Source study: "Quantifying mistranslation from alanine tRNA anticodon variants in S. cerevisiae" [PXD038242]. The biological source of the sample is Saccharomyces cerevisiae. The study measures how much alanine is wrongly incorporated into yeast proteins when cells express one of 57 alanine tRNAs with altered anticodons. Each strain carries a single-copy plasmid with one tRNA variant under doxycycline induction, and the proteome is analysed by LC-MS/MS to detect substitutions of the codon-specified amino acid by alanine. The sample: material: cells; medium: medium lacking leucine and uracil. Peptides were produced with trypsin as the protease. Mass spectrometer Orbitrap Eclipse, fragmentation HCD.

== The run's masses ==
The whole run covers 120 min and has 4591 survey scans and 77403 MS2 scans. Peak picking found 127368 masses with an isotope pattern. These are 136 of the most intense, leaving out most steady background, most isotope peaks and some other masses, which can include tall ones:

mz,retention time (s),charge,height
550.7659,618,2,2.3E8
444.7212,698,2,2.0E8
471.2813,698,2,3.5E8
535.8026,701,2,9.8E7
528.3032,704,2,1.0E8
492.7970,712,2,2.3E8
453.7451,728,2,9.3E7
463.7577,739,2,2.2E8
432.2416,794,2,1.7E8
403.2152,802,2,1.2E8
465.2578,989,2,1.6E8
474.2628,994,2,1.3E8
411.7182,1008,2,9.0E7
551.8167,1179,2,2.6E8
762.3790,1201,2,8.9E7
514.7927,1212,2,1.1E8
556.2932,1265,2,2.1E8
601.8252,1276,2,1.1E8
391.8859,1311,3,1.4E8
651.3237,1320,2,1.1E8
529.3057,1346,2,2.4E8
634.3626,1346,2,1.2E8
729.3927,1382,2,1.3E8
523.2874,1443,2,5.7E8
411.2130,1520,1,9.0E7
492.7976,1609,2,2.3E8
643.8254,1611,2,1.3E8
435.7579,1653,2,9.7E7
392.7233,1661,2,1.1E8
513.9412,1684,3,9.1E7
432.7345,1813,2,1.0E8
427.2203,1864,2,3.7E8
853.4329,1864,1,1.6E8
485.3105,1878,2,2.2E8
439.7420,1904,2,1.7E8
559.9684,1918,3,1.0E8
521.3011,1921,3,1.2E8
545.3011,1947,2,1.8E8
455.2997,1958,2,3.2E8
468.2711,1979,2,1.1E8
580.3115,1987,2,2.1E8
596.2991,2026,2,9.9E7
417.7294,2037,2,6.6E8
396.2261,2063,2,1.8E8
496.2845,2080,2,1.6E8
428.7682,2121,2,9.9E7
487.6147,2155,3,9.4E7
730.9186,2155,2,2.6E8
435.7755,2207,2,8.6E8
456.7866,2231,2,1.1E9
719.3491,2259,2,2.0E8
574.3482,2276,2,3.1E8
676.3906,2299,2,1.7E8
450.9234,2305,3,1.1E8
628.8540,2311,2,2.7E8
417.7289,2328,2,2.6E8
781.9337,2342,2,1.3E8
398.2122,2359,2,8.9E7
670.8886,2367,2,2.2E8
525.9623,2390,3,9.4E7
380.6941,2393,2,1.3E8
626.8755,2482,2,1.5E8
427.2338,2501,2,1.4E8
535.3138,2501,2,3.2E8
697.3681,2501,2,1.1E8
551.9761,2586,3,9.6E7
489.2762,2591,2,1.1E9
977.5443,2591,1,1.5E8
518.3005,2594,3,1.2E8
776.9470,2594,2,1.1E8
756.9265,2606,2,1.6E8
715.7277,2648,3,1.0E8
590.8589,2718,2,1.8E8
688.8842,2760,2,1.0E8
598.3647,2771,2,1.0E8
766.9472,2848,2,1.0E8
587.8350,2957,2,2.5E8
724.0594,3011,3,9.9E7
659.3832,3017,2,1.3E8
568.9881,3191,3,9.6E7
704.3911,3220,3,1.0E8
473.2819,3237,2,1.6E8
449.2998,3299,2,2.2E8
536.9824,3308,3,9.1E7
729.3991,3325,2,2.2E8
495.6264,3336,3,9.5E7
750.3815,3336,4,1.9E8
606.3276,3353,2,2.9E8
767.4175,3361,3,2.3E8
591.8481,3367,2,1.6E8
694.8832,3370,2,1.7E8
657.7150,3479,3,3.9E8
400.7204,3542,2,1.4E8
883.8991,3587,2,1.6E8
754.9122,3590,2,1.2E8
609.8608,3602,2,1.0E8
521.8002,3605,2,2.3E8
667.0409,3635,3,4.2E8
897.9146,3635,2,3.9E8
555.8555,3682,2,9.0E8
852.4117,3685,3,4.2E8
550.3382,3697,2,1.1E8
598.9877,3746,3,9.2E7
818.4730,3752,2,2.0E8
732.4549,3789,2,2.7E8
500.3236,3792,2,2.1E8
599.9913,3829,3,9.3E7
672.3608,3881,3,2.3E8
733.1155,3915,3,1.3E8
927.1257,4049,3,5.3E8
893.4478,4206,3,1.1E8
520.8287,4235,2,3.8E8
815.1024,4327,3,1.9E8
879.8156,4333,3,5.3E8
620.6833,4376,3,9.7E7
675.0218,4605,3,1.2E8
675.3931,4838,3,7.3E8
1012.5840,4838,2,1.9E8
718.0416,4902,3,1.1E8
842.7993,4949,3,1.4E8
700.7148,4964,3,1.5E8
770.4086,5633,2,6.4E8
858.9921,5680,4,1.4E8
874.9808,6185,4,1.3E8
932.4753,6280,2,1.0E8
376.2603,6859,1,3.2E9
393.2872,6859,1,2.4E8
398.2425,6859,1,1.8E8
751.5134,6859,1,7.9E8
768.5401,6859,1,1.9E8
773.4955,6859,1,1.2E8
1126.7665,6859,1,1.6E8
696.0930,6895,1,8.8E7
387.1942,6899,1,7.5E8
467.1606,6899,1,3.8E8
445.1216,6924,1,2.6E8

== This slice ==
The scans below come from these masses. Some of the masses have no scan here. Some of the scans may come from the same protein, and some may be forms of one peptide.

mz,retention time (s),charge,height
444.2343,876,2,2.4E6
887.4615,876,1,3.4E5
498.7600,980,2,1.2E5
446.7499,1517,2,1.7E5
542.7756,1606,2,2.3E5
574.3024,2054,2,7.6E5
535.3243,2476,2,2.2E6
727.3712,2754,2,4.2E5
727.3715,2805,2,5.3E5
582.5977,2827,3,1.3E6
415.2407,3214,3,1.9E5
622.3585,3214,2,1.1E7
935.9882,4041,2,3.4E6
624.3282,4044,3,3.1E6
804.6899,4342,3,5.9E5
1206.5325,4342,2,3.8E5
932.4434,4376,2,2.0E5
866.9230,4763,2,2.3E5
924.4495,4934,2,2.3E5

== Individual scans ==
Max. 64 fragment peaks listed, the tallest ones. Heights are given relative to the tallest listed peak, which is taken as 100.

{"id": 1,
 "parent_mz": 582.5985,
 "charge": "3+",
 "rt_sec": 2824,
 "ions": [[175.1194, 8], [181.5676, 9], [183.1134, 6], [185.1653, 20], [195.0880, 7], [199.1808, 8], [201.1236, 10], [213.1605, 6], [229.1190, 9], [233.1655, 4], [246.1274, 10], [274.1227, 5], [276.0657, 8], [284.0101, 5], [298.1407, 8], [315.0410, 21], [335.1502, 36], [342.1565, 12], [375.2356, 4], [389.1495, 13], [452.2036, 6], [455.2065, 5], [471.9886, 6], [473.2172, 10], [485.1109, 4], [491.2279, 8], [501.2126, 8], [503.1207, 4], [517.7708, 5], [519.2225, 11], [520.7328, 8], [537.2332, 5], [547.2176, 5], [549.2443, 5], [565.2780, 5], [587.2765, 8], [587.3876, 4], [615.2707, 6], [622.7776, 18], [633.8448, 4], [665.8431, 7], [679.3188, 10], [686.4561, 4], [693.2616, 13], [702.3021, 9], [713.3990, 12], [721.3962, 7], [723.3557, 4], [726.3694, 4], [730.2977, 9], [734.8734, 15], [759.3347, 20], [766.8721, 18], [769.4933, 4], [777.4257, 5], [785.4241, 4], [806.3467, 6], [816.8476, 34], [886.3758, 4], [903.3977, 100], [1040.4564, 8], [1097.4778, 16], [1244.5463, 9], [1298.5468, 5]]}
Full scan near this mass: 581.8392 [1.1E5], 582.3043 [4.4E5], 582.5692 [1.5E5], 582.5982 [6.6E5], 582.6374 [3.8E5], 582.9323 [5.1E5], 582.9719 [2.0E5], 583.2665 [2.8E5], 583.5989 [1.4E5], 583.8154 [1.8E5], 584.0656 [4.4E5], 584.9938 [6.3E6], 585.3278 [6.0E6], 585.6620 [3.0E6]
Shortlist:
- IDC(cam)LFGHPINEDC(cam)R	firm, 99%
Protein: Nuclear polyadenylated RNA-binding protein NAB2 (NAB2, P32505)
Ion assignments: 175.1194: y1, 335.1502: y2, 693.2616: y5, 806.3467: y6, 903.3977: y7, 452.2036: y7^2+, 1040.4564: y8, 520.7328: y8^2+, 1097.4778: y9, 549.2443: y9^2+, 1244.5463: y10, 622.7776: y10^2+, 679.3188: y11^2+, 759.3347: y12^2+, 816.8476: y13^2+, 229.1190: b2, 389.1495: b3, 886.3758: y7-NH3, 201.1236: a2, 195.0880: internal GH, 246.1274: internal C(cam)L-CO, 274.1227: internal C(cam)L, 276.0657: internal DC(cam), 342.1565: internal FGH

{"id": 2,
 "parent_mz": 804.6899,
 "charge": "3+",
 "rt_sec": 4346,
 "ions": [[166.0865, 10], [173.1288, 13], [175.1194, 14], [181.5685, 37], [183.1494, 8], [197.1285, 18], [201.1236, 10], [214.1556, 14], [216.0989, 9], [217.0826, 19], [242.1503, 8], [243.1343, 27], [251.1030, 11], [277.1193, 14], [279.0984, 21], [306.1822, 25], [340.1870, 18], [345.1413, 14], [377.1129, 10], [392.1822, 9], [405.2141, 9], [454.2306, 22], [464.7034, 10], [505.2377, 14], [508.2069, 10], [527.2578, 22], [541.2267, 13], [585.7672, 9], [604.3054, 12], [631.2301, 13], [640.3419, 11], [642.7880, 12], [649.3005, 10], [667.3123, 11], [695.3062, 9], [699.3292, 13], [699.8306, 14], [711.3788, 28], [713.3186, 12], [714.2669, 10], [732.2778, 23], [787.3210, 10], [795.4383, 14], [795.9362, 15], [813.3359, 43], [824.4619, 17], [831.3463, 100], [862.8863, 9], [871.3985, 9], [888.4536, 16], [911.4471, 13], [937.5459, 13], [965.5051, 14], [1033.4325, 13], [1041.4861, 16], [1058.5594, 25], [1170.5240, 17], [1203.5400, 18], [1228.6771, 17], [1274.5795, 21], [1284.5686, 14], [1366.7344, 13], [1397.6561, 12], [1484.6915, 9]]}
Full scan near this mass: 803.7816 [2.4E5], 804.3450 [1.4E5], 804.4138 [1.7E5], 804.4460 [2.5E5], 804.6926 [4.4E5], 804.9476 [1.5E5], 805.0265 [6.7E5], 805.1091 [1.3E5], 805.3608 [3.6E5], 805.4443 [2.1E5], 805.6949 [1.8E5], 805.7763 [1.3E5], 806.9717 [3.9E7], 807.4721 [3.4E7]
Shortlist:
- C(cam)GFHETVPLENLSQEYC(cam)SEI	firm, 99%
Protein: Probable thioesterase YBR096W (YBR096W, P38256)
Ion assignments: 508.2069: y4, 631.2301: b5, 732.2778: b6, 831.3463: b7, 464.7034: b8^2+, 1041.4861: b9, 1170.5240: b10, 585.7672: b10^2+, 1284.5686: b11, 642.7880: b11^2+, 1397.6561: b12, 699.3292: b12^2+, 1484.6915: b13, 871.3985: b15^2+, 243.1343: y2-H2O, 714.2669: b6-H2O, 813.3359: b7-H2O, 862.8863: b15-NH3^2+, 340.1870: internal PLE, 345.1413: internal SQE, 377.1129: internal C(cam)SE, 454.2306: internal PLEN, 699.8306: b12^2+ M+1

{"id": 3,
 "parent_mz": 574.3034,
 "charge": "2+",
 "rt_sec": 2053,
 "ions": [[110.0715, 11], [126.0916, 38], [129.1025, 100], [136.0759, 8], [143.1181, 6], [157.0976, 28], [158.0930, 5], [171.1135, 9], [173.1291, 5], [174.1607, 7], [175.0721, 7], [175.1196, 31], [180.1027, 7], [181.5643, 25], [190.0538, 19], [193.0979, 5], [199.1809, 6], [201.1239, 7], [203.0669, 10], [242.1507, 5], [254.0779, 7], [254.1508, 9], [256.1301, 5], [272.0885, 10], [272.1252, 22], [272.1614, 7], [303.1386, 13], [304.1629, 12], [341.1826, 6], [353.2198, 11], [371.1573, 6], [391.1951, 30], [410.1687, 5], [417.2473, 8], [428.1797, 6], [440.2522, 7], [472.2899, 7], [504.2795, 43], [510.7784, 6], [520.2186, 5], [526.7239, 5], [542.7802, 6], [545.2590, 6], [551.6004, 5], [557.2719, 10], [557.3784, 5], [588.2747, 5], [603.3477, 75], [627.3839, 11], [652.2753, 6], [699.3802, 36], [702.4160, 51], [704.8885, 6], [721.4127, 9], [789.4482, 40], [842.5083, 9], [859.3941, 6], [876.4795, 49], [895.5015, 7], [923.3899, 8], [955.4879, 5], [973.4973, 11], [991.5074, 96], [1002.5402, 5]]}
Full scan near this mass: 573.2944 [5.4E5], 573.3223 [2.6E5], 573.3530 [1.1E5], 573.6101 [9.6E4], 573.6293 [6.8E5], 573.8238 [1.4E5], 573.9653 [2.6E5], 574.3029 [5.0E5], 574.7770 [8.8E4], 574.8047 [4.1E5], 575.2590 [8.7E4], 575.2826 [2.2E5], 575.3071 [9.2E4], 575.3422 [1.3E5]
Shortlist:
- GVDSSVVLSER	firm, 99%
Protein: Aminopeptidase 2, mitochondrial (APE2, P32454)
Ion assignments: 175.1196: y1, 304.1629: y2, 391.1951: y3, 504.2795: y4, 603.3477: y5, 702.4160: y6, 789.4482: y7, 876.4795: y8, 991.5074: y9, 157.0976: b2, 272.1252: b3, 545.2590: b6, 158.0930: y1-NH3, 428.1797: b5-H2O, 129.1025: a2, 173.1291: internal LS-CO, 175.0721: internal SS, 201.1239: internal LS, 203.0669: internal DS

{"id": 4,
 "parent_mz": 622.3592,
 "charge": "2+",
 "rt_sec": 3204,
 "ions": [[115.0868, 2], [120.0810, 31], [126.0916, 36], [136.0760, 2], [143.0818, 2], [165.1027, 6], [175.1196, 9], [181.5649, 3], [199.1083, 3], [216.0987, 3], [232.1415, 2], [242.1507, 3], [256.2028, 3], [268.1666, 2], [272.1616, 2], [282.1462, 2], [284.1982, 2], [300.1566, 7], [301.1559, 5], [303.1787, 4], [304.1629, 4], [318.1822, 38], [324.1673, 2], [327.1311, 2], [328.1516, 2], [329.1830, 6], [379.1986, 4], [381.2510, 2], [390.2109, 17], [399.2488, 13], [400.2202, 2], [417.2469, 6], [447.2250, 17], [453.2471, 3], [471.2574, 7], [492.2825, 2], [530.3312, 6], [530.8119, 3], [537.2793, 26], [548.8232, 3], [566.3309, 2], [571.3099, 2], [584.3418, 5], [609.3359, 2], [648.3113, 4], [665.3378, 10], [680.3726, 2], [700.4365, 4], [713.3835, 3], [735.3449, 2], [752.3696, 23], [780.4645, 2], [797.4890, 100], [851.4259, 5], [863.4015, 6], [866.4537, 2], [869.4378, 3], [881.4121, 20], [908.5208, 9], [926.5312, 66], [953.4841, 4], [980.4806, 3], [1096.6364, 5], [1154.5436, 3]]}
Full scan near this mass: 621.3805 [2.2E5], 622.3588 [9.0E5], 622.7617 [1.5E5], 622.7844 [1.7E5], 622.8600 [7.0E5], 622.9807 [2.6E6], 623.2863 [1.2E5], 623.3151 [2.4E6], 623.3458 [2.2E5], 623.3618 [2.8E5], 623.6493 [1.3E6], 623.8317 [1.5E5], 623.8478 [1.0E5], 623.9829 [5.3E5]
Shortlist:
- FK(ac)EPK(ac)LLER	good, 90%
Protein: Aminopeptidase 2, mitochondrial (APE2, P32454)
Ion assignments: 175.1196: y1, 304.1629: y2, 417.2469: y3, 530.3312: y4, 700.4365: y5, 797.4890: y6, 399.2488: y6^2+, 926.5312: y7, 1096.6364: y8, 548.8232: y8^2+, 318.1822: b2, 447.2250: b3, 400.2202: y3-NH3, 780.4645: y6-NH3, 908.5208: y7-H2O, 301.1559: b2-NH3, 256.2028: internal K(ac)L-CO, 268.1666: internal PK(ac), 272.1616: internal K(ac)E-CO, 282.1462: internal K(ac)E-H2O, 284.1982: internal K(ac)L, 300.1566: internal K(ac)E, 381.2510: internal PK(ac)L, 120.0810: Imm-F, 126.0916: Imm-K(ac)-NH3

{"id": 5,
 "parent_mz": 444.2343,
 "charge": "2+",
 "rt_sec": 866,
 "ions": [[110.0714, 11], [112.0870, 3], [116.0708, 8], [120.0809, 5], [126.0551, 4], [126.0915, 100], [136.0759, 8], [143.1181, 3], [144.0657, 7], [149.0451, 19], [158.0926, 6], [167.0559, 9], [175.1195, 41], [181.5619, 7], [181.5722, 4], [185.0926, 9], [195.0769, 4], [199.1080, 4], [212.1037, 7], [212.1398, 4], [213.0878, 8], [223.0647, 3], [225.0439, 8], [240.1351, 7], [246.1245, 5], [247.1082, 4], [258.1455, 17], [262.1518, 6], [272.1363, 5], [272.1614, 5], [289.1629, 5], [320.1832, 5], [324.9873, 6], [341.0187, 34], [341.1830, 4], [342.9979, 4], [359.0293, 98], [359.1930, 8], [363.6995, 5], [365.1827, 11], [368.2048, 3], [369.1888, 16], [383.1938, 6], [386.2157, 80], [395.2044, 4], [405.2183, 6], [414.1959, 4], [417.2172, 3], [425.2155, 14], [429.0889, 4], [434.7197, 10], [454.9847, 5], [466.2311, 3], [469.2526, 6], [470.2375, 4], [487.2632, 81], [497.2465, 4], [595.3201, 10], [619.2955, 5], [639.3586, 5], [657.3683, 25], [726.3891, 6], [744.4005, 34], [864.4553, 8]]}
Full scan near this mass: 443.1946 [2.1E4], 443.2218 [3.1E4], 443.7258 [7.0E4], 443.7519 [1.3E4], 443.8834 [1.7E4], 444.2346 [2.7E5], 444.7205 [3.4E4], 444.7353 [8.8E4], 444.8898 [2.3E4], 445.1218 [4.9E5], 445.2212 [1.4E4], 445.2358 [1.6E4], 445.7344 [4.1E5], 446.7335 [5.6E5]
Shortlist:
- (ac)-TSK(ac)TPNR	firm, 99%
Protein: a variant or close relative of Aminopeptidase 2, mitochondrial (APE2, P32454)
Ion assignments: 175.1195: y1, 289.1629: y2, 386.2157: y3, 487.2632: y4, 657.3683: y5, 744.4005: y6, 144.0657: b1, 158.0926: y1-NH3, 272.1363: y2-NH3, 368.2048: y3-H2O, 369.1888: y3-NH3, 469.2526: y4-H2O, 470.2375: y4-NH3, 639.3586: y5-H2O, 320.1832: y5-H2O^2+, 726.3891: y6-H2O, 363.6995: y6-H2O^2+, 213.0878: b2-H2O, 383.1938: b3-H2O, 116.0708: a1, 199.1080: internal TP, 212.1037: internal PN, 240.1351: internal SK(ac)-H2O, 258.1455: internal SK(ac), 272.1614: internal K(ac)T, 341.1830: internal SK(ac)T-H2O, 359.1930: internal SK(ac)T, 112.0870: Imm-R-NH3, 126.0915: Imm-K(ac)-NH3, 143.1181: Imm-K(ac)

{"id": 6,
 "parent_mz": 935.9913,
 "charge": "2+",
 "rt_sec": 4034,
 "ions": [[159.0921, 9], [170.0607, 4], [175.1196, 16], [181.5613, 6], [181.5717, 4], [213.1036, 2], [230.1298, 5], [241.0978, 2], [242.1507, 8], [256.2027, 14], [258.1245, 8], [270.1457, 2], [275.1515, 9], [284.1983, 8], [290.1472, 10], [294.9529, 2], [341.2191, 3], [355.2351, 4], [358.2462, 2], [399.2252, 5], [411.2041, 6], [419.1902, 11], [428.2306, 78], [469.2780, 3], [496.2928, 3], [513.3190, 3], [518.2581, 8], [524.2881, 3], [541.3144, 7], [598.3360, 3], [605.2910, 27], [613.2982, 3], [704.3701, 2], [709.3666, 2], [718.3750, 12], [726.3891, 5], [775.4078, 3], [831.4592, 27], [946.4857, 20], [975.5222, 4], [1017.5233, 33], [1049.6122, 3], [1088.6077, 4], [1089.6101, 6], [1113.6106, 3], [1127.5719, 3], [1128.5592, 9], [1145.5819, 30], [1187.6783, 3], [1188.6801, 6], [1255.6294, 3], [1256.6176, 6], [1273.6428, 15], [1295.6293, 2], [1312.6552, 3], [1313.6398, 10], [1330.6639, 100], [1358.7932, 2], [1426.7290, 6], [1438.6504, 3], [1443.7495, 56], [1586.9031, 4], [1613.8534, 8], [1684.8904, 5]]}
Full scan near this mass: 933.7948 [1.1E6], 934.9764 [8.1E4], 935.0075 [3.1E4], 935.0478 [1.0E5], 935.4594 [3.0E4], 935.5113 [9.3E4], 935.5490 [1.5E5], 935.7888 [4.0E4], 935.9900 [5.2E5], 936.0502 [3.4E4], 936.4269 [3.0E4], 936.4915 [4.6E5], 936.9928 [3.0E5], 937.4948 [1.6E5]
Shortlist:
- WAK(ac)LGQQADLLSVEDR	firm, 99%
Protein: Aminopeptidase 2, mitochondrial (APE2, P32454)
Ion assignments: 175.1196: y1, 290.1472: y2, 419.1902: y3, 518.2581: y4, 605.2910: y5, 718.3750: y6, 831.4592: y7, 946.4857: y8, 1017.5233: y9, 1145.5819: y10, 1273.6428: y11, 1330.6639: y12, 1443.7495: y13, 1613.8534: y14, 1684.8904: y15, 258.1245: b2, 428.2306: b3, 541.3144: b4, 598.3360: b5, 726.3891: b6, 1127.5719: y10-H2O, 1128.5592: y10-NH3, 1255.6294: y11-H2O, 1256.6176: y11-NH3, 1312.6552: y12-H2O, 1313.6398: y12-NH3, 1426.7290: y13-NH3, 411.2041: b3-NH3, 524.2881: b4-NH3, 709.3666: b6-NH3, 230.1298: a2, 513.3190: a4, 242.1507: internal AK(ac), 256.2027: internal K(ac)L-CO, 284.1983: internal K(ac)L, 341.2191: internal K(ac)LG, 355.2351: internal AK(ac)L, 469.2780: internal K(ac)LGQ, 159.0921: Imm-W

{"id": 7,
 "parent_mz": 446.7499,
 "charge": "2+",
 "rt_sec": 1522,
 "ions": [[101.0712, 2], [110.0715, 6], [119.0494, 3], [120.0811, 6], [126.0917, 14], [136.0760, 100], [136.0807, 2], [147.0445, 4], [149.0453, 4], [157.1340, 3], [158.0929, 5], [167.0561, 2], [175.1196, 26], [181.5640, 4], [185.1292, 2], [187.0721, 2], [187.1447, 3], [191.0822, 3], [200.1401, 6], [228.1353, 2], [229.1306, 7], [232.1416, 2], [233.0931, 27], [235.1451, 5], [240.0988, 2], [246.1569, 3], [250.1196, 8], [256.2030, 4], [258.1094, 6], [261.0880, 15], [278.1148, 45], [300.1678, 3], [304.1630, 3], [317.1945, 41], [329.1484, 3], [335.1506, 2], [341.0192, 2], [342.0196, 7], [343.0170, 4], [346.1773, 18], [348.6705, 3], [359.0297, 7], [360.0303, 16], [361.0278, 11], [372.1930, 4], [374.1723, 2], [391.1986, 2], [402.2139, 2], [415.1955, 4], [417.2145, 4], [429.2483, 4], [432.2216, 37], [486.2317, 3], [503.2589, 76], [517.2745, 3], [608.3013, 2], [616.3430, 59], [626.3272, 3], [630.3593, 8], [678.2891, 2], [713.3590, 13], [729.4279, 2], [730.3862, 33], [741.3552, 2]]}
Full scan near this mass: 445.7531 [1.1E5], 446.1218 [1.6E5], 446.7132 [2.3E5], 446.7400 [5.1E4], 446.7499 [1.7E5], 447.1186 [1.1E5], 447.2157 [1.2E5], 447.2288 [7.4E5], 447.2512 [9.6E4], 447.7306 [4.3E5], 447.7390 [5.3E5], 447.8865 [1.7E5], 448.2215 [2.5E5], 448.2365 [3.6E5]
Shortlist:
- YVLK(ac)DGR	firm, 98%
Protein: Probable thioesterase YBR096W (YBR096W, P38256)
Ion assignments: 175.1196: y1, 232.1416: y2, 517.2745: y4, 630.3593: y5, 729.4279: y6, 158.0929: y1-NH3, 235.1451: a2, 126.0917: Imm-K(ac)-NH3, 136.0760: Imm-Y

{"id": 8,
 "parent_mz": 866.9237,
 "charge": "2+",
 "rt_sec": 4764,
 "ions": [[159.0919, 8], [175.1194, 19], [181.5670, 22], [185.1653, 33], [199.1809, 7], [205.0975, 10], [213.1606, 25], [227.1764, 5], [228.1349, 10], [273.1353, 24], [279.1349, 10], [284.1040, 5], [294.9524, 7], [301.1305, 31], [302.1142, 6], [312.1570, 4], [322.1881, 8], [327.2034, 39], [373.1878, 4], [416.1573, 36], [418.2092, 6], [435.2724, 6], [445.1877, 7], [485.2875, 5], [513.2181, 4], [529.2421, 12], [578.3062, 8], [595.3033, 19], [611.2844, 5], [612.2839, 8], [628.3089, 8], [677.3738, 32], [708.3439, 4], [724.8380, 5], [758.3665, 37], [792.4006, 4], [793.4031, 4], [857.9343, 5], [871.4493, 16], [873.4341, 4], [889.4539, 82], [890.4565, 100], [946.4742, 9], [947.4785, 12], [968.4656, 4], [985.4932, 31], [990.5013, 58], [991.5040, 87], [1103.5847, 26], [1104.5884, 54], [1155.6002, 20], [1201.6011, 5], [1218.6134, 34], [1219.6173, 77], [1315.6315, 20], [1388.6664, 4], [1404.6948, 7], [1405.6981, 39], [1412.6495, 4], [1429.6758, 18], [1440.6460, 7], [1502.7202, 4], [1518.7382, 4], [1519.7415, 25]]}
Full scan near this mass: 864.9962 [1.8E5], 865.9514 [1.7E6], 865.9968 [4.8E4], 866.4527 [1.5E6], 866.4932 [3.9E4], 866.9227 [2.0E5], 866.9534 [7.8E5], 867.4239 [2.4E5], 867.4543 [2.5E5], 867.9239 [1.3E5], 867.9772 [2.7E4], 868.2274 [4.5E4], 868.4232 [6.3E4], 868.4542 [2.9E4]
Shortlist:
- FGVNC(cam)K(ac)NIYC(cam)LFR	firm, 99%
Protein: Nuclear polyadenylated RNA-binding protein NAB2 (NAB2, P32505)
Ion assignments: 175.1194: y1, 322.1881: y2, 435.2724: y3, 595.3033: y4, 758.3665: y5, 871.4493: y6, 985.4932: y7, 1155.6002: y8, 578.3062: y8^2+, 1315.6315: y9, 1429.6758: y10, 205.0975: b2, 418.2092: b4, 968.4656: y7-NH3, 1412.6495: y10-NH3

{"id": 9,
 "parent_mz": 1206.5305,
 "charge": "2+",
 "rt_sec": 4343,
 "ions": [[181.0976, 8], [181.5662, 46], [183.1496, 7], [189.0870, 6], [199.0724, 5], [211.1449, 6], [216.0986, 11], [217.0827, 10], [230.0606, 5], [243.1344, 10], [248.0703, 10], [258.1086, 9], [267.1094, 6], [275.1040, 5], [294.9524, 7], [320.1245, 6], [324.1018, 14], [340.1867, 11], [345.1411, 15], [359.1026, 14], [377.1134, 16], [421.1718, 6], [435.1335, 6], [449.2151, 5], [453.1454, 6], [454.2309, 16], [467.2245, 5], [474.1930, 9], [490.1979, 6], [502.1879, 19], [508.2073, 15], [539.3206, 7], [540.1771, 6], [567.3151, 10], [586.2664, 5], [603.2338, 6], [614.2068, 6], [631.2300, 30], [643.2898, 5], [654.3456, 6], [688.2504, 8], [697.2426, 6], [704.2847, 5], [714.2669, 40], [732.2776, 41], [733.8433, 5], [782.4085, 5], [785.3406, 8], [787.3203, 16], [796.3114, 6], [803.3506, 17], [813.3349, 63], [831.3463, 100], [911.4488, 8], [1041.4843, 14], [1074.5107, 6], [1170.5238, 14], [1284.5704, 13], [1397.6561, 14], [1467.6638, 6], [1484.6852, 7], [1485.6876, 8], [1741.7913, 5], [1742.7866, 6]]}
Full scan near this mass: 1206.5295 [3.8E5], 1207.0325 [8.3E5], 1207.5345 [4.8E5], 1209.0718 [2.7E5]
The same neutral mass as scan 2, at another charge and at about the same time. Recurring here: that scan's b6, b7, b9, b10, b11, b12, b13 and y4.
Shortlist:
- C(cam)GFHETVPLENLSQEYC(cam)SEI	firm, 99%
Protein: Probable thioesterase YBR096W (YBR096W, P38256)
Ion assignments: 508.2073: y4, 502.1879: b4, 631.2300: b5, 732.2776: b6, 831.3463: b7, 1041.4843: b9, 1170.5238: b10, 1284.5704: b11, 1397.6561: b12, 1484.6852: b13, 1741.7913: b15, 243.1344: y2-H2O, 490.1979: y4-H2O, 714.2669: b6-H2O, 813.3349: b7-H2O, 1467.6638: b13-NH3, 733.8433: b13-H2O^2+, 474.1930: a4, 603.2338: a5, 704.2847: a6, 803.3506: a7, 183.1496: internal PL-CO, 189.0870: internal SE-CO, 199.0724: internal SE-H2O, 211.1449: internal PL, 216.0986: internal SQ, 217.0827: internal SE, 230.0606: internal C(cam)S-H2O, 248.0703: internal C(cam)S, 258.1086: internal QE, 267.1094: internal HE, 324.1018: internal YC(cam), 340.1867: internal PLE, 345.1411: internal SQE, 359.1026: internal C(cam)SE-H2O, 377.1134: internal C(cam)SE, 421.1718: internal QEY, 435.1335: internal EYC(cam)-H2O, 453.1454: internal EYC(cam), 454.2309: internal PLEN, 467.2245: internal HETV, 540.1771: internal EYC(cam)S, 567.3151: internal PLENL, 654.3456: internal PLENLS, 1485.6876: b13 M+1, 1742.7866: b15 M+1

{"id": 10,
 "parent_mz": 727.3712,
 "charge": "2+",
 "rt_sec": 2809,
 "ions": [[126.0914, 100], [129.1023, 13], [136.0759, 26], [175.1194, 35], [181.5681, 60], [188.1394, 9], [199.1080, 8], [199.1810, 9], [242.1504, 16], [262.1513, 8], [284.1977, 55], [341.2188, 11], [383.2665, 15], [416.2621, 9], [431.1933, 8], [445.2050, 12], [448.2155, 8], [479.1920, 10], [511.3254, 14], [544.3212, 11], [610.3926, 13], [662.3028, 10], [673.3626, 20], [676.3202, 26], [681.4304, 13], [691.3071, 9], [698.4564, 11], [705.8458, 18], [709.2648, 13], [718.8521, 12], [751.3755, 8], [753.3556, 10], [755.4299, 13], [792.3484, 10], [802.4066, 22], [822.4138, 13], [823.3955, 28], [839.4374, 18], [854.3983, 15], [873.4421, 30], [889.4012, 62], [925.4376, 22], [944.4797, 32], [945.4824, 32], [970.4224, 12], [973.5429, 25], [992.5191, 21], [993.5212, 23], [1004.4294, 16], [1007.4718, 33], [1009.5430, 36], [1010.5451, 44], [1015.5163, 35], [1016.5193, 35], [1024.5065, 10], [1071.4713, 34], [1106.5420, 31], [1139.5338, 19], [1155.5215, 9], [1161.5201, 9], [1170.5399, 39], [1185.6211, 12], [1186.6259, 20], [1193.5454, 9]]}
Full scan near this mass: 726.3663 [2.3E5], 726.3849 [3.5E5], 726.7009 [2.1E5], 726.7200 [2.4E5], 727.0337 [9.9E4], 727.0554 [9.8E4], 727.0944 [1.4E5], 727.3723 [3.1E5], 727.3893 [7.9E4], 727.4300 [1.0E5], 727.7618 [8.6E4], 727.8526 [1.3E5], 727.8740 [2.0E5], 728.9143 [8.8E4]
Shortlist:
- LK(ac)VTM(ox)FGAAC(cam)AAR	firm, 98%
Protein: Aminopeptidase 2, mitochondrial (APE2, P32454)
Ion assignments: 175.1194: y1, 676.3202: y7, 823.3955: y8, 970.4224: y9, 1071.4713: y10, 1170.5399: y11, 284.1977: b2, 383.2665: b3, 1007.4718: y10-CH4SO, 1106.5420: y11-CH4SO, 718.8521: precursor-NH3^2+, 126.0914: Imm-K(ac)-NH3

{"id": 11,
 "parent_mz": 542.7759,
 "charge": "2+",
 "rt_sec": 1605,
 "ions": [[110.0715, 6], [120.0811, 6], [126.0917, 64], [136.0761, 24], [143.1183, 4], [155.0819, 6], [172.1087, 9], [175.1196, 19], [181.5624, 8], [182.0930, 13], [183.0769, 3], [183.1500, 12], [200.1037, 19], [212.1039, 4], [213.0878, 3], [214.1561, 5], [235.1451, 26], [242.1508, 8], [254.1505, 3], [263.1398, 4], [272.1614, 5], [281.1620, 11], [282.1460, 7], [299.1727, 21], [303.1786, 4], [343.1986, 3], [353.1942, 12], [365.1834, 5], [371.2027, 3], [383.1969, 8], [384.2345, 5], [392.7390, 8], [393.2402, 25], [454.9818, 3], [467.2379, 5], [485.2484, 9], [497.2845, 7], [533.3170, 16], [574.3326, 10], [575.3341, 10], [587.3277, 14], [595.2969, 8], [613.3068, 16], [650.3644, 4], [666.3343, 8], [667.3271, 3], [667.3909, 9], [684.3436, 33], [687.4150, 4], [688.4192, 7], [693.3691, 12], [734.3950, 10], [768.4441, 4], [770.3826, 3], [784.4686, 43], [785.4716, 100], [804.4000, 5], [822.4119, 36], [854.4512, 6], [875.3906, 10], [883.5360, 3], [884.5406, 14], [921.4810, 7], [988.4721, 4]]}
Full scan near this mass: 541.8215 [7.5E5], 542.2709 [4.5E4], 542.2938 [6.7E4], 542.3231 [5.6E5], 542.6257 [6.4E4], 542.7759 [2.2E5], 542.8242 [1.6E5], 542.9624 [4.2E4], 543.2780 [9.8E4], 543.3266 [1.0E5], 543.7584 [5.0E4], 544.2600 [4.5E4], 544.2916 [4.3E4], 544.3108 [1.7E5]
Shortlist:
- YVESK(ac)NFR	firm, 99%
Protein: Aminopeptidase 2, mitochondrial (APE2, P32454)
Ion assignments: 175.1196: y1, 693.3691: y5, 822.4119: y6, 921.4810: y7, 263.1398: b2, 804.4000: y6-H2O, 235.1451: a2, 120.0811: Imm-F, 126.0917: Imm-K(ac)-NH3, 136.0761: Imm-Y, 143.1183: Imm-K(ac)

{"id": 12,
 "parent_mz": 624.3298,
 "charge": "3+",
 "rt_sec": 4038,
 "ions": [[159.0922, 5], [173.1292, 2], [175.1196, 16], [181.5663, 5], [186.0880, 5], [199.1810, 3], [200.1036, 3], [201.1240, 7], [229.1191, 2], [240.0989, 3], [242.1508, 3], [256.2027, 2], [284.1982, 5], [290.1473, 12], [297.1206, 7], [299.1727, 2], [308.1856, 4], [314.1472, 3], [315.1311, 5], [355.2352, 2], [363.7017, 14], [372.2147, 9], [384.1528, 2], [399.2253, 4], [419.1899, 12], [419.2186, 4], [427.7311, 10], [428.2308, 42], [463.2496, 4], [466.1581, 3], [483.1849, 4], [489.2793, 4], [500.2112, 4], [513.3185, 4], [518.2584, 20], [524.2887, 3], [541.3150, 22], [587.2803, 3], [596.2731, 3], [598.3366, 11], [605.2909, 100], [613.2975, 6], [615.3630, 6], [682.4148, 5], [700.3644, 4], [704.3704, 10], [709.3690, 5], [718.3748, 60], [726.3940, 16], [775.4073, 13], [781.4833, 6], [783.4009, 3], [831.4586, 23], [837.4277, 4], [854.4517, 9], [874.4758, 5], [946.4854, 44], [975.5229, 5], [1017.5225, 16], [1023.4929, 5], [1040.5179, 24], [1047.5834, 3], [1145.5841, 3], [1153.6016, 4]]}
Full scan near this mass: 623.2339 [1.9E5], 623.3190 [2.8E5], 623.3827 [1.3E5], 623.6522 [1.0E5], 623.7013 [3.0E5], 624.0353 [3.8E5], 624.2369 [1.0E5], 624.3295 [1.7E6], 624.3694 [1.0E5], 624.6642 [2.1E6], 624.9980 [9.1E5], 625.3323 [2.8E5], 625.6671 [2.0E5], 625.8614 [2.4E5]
The same neutral mass as scan 6, in a different charge state and at about the same time. The peaks in common include that scan's y3, y4, y5, y6, y7, y8, y9 and y10.
Shortlist:
- WAK(ac)LGQQADLLSVEDR	tentative, 60%
- (ac)-WAKLGQQADLLSVEDR	tentative, 40%
Protein: Aminopeptidase 2, mitochondrial (APE2, P32454)
Ion assignments under the best match: 175.1196: y1, 290.1473: y2, 419.1899: y3, 518.2584: y4, 605.2909: y5, 718.3748: y6, 831.4586: y7, 946.4854: y8, 1017.5225: y9, 1145.5841: y10, 428.2308: b3, 541.3150: b4, 598.3366: b5, 726.3940: b6, 363.7017: b6^2+, 854.4517: b7, 427.7311: b7^2+, 463.2496: b8^2+, 1040.5179: b9, 1153.6016: b10, 587.2803: y5-H2O, 700.3644: y6-H2O, 524.2887: b4-NH3, 709.3690: b6-NH3, 837.4277: b7-NH3, 419.2186: b7-NH3^2+, 1023.4929: b9-NH3, 513.3185: a4, 173.1292: internal LS-CO, 186.0880: internal GQ, 200.1036: internal QA, 201.1240: internal LS, 229.1191: internal DL, 242.1508: internal AK(ac), 256.2027: internal K(ac)L-CO, 284.1982: internal K(ac)L, 299.1727: internal LGQ, 314.1472: internal GQQ, 315.1311: internal QAD, 355.2352: internal AK(ac)L, 159.0922: Imm-W

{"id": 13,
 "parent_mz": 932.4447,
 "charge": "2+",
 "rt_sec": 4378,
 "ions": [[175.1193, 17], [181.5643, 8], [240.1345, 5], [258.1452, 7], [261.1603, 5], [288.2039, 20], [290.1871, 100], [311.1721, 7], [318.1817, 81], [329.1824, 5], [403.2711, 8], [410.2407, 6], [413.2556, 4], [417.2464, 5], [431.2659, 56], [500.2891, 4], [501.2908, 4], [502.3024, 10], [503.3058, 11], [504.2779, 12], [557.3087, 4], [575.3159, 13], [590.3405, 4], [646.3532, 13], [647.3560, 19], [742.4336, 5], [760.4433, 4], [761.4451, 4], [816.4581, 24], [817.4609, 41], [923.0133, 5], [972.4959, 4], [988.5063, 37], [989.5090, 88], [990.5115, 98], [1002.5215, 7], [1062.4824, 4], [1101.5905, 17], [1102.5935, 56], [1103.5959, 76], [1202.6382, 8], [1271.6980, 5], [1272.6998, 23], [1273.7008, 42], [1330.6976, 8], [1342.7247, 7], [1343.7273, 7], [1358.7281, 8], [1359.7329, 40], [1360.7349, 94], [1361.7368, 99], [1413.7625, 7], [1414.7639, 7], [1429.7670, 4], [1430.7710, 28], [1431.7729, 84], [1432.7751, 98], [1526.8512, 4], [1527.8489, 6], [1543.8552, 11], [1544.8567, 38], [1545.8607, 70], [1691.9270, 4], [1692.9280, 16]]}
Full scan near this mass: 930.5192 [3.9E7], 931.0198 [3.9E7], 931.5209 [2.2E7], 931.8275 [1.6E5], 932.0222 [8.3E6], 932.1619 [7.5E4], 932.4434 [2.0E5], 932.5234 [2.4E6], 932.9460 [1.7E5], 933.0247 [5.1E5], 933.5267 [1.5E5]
Shortlist:
- (ac)-M(ox)NTEGASLSEQLLDAAR	good, 90%
Protein: Ankyrin repeat-containing protein YGL242C (YGL242C, P53066)
Ion assignments: 175.1193: y1, 1002.5215: y9, 1202.6382: y11, 1330.6976: y13

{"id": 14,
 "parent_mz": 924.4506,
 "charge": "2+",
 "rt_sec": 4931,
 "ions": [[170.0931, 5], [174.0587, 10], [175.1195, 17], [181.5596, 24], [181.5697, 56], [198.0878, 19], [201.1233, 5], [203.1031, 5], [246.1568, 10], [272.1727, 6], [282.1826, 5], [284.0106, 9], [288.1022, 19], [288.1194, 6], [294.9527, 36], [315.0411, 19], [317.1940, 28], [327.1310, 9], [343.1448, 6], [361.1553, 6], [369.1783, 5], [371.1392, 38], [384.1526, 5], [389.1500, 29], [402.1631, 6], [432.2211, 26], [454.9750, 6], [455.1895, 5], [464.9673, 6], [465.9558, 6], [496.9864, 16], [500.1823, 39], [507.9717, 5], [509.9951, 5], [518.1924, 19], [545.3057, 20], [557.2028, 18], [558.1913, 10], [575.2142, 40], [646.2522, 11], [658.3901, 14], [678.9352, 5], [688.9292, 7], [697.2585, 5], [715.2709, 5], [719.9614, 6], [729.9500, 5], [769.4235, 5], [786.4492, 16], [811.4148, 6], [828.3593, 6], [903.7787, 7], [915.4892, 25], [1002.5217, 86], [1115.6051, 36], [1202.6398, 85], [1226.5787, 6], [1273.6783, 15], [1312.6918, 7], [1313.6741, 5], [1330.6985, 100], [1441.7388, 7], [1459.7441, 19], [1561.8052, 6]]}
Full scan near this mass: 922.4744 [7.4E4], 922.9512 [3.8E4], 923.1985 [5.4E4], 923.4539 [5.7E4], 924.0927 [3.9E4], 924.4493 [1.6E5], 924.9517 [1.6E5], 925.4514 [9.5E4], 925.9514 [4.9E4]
Compared with scan 13, this peptide measures about 15.99 Da lighter. Shared peaks include scan 13's y1, y9, y11 and y13.
Shortlist:
- (ac)-MNTEGASLSEQLLDAAR	firm, 99%
Protein: Ankyrin repeat-containing protein YGL242C (YGL242C, P53066)
Ion assignments: 175.1195: y1, 246.1568: y2, 317.1940: y3, 432.2211: y4, 545.3057: y5, 658.3901: y6, 786.4492: y7, 915.4892: y8, 1002.5217: y9, 1115.6051: y10, 1202.6398: y11, 1273.6783: y12, 1330.6985: y13, 1459.7441: y14, 174.0587: b1, 288.1022: b2, 389.1500: b3, 518.1924: b4, 575.2142: b5, 646.2522: b6, 769.4235: y7-NH3, 1312.6918: y13-H2O, 1313.6741: y13-NH3, 1441.7388: y14-H2O, 371.1392: b3-H2O, 500.1823: b4-H2O, 557.2028: b5-H2O, 558.1913: b5-NH3, 715.2709: b7-H2O, 828.3593: b8-H2O, 361.1553: a3, 201.1233: internal SL, 288.1194: internal TEG, 402.1631: internal NTEG

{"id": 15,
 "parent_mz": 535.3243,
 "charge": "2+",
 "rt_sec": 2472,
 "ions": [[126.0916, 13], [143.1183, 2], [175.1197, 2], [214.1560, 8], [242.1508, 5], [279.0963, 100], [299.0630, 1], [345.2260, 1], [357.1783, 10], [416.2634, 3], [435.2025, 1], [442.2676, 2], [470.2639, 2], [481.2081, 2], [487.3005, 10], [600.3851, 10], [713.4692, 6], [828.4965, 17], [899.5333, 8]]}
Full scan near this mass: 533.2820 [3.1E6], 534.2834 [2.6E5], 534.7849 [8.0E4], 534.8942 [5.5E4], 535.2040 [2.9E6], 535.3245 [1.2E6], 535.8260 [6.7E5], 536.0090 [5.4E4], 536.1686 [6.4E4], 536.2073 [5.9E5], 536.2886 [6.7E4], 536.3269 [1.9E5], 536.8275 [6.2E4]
Shortlist:
- K(ac)ADLLAAK(ac)R	good, 90%
Protein: Nuclear polyadenylated RNA-binding protein NAB2 (NAB2, P32505)
Ion assignments: 175.1197: y1, 345.2260: y2, 416.2634: y3, 487.3005: y4, 600.3851: y5, 713.4692: y6, 828.4965: y7, 899.5333: y8, 242.1508: b2, 357.1783: b3, 470.2639: b4, 143.1183: a1, 214.1560: a2, 442.2676: a4, 126.0916: Imm-K(ac)-NH3

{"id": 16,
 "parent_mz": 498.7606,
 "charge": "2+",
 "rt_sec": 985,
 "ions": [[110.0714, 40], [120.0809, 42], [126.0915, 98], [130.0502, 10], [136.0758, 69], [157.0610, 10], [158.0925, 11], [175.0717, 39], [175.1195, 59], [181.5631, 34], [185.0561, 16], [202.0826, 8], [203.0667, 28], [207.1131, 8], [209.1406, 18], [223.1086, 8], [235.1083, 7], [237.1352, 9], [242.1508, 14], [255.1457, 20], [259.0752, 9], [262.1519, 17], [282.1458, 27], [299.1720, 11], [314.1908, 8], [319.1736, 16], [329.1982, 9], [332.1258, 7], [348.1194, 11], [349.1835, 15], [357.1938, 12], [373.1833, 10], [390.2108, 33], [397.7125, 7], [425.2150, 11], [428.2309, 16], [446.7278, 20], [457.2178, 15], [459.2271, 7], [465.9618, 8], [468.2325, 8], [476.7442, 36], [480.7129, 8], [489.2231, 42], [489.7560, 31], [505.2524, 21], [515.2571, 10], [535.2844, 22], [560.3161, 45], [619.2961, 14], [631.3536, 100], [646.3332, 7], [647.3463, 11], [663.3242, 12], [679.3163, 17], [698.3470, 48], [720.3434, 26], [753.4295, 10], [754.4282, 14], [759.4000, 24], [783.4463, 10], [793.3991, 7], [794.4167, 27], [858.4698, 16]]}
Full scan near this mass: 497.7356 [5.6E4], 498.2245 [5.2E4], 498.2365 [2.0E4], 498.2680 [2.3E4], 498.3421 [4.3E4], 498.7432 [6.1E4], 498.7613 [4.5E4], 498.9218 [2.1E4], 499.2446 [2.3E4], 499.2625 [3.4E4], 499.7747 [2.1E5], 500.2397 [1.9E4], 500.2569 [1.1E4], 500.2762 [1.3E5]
Shortlist:
- QK(ac)YSVSSR	firm, 98%
Protein: Probable thioesterase YBR096W (YBR096W, P38256)
Ion assignments: 175.1195: y1, 262.1519: y2, 349.1835: y3, 535.2844: y5, 698.3470: y6, 299.1720: b2, 158.0925: y1-NH3, 282.1458: b2-NH3, 489.7560: precursor-H2O^2+, 126.0915: Imm-K(ac)-NH3, 136.0758: Imm-Y

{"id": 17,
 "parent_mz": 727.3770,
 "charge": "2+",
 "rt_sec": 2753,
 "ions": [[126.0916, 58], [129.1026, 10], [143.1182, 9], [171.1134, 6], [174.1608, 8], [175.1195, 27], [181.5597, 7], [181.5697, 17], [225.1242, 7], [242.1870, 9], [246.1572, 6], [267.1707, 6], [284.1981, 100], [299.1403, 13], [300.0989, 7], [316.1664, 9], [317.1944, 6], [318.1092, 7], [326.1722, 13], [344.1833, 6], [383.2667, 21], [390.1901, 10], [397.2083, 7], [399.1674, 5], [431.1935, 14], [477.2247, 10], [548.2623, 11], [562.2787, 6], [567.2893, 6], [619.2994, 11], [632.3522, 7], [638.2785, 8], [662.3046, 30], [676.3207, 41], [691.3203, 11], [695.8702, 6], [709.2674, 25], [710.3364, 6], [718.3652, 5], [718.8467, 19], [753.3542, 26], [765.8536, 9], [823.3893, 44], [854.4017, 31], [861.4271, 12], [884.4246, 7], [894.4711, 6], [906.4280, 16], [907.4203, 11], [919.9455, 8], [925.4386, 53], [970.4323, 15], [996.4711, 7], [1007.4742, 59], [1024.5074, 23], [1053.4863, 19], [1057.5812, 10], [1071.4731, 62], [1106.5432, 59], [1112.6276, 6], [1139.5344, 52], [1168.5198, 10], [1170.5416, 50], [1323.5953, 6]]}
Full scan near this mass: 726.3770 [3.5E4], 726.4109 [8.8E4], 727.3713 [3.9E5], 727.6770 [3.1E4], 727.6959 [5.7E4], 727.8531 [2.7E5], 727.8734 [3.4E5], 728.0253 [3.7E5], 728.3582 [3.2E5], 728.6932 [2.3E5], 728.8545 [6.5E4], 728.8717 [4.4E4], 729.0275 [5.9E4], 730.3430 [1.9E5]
The same precursor as scan 10. The peaks in common include that scan's b2, b3, y1, y7, y8, y9, y10 and y11.
Shortlist:
- LK(ac)VTM(ox)FGAAC(cam)AAR	good, 90%
Protein: Aminopeptidase 2, mitochondrial (APE2, P32454)
Ion assignments: 175.1195: y1, 246.1572: y2, 317.1944: y3, 477.2247: y4, 548.2623: y5, 619.2994: y6, 676.3207: y7, 823.3893: y8, 970.4323: y9, 1071.4731: y10, 1170.5416: y11, 284.1981: b2, 383.2667: b3, 906.4280: y9-CH4SO, 1007.4742: y10-CH4SO, 1106.5432: y11-CH4SO, 267.1707: b2-NH3, 718.3652: precursor-H2O^2+, 126.0916: Imm-K(ac)-NH3, 143.1182: Imm-K(ac)

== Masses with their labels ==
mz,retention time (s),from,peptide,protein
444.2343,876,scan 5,(ac)-TSK(ac)TPNR,a variant or close relative of APE2
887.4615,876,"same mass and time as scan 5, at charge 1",(ac)-TSK(ac)TPNR,a variant or close relative of APE2
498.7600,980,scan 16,QK(ac)YSVSSR,YBR096W
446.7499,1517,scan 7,YVLK(ac)DGR,YBR096W
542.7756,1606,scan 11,YVESK(ac)NFR,APE2
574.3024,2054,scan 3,GVDSSVVLSER,APE2
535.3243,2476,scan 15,K(ac)ADLLAAK(ac)R,NAB2
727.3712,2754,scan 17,LK(ac)VTM(ox)FGAAC(cam)AAR,APE2
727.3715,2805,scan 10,LK(ac)VTM(ox)FGAAC(cam)AAR,APE2
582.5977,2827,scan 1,IDC(cam)LFGHPINEDC(cam)R,NAB2
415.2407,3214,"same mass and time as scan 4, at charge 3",FK(ac)EPK(ac)LLER,APE2
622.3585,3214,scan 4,FK(ac)EPK(ac)LLER,APE2
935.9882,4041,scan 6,WAK(ac)LGQQADLLSVEDR,APE2
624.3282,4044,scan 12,WAK(ac)LGQQADLLSVEDR (site uncertain),APE2
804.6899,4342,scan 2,C(cam)GFHETVPLENLSQEYC(cam)SEI,YBR096W
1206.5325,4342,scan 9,C(cam)GFHETVPLENLSQEYC(cam)SEI,YBR096W
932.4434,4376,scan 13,(ac)-M(ox)NTEGASLSEQLLDAAR,YGL242C
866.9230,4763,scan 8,FGVNC(cam)K(ac)NIYC(cam)LFR,NAB2
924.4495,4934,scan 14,(ac)-MNTEGASLSEQLLDAAR,YGL242C

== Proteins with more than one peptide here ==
- Scans 1, 8 and 15: 3 peptides of Nuclear polyadenylated RNA-binding protein NAB2 (NAB2, P32505). These scans cover residues 322-330 and 446-472 of its 525 residues.
- Scans 2, 7, 9 and 16: 3 peptides of Probable thioesterase YBR096W (YBR096W, P38256). These scans cover residues 133-140, 171-177 and 211-230 of its 230 residues.
- Scans 3, 4, 5, 6, 10, 11, 12 and 17: 6 peptides of Aminopeptidase 2, mitochondrial (APE2, P32454) or of its close relatives.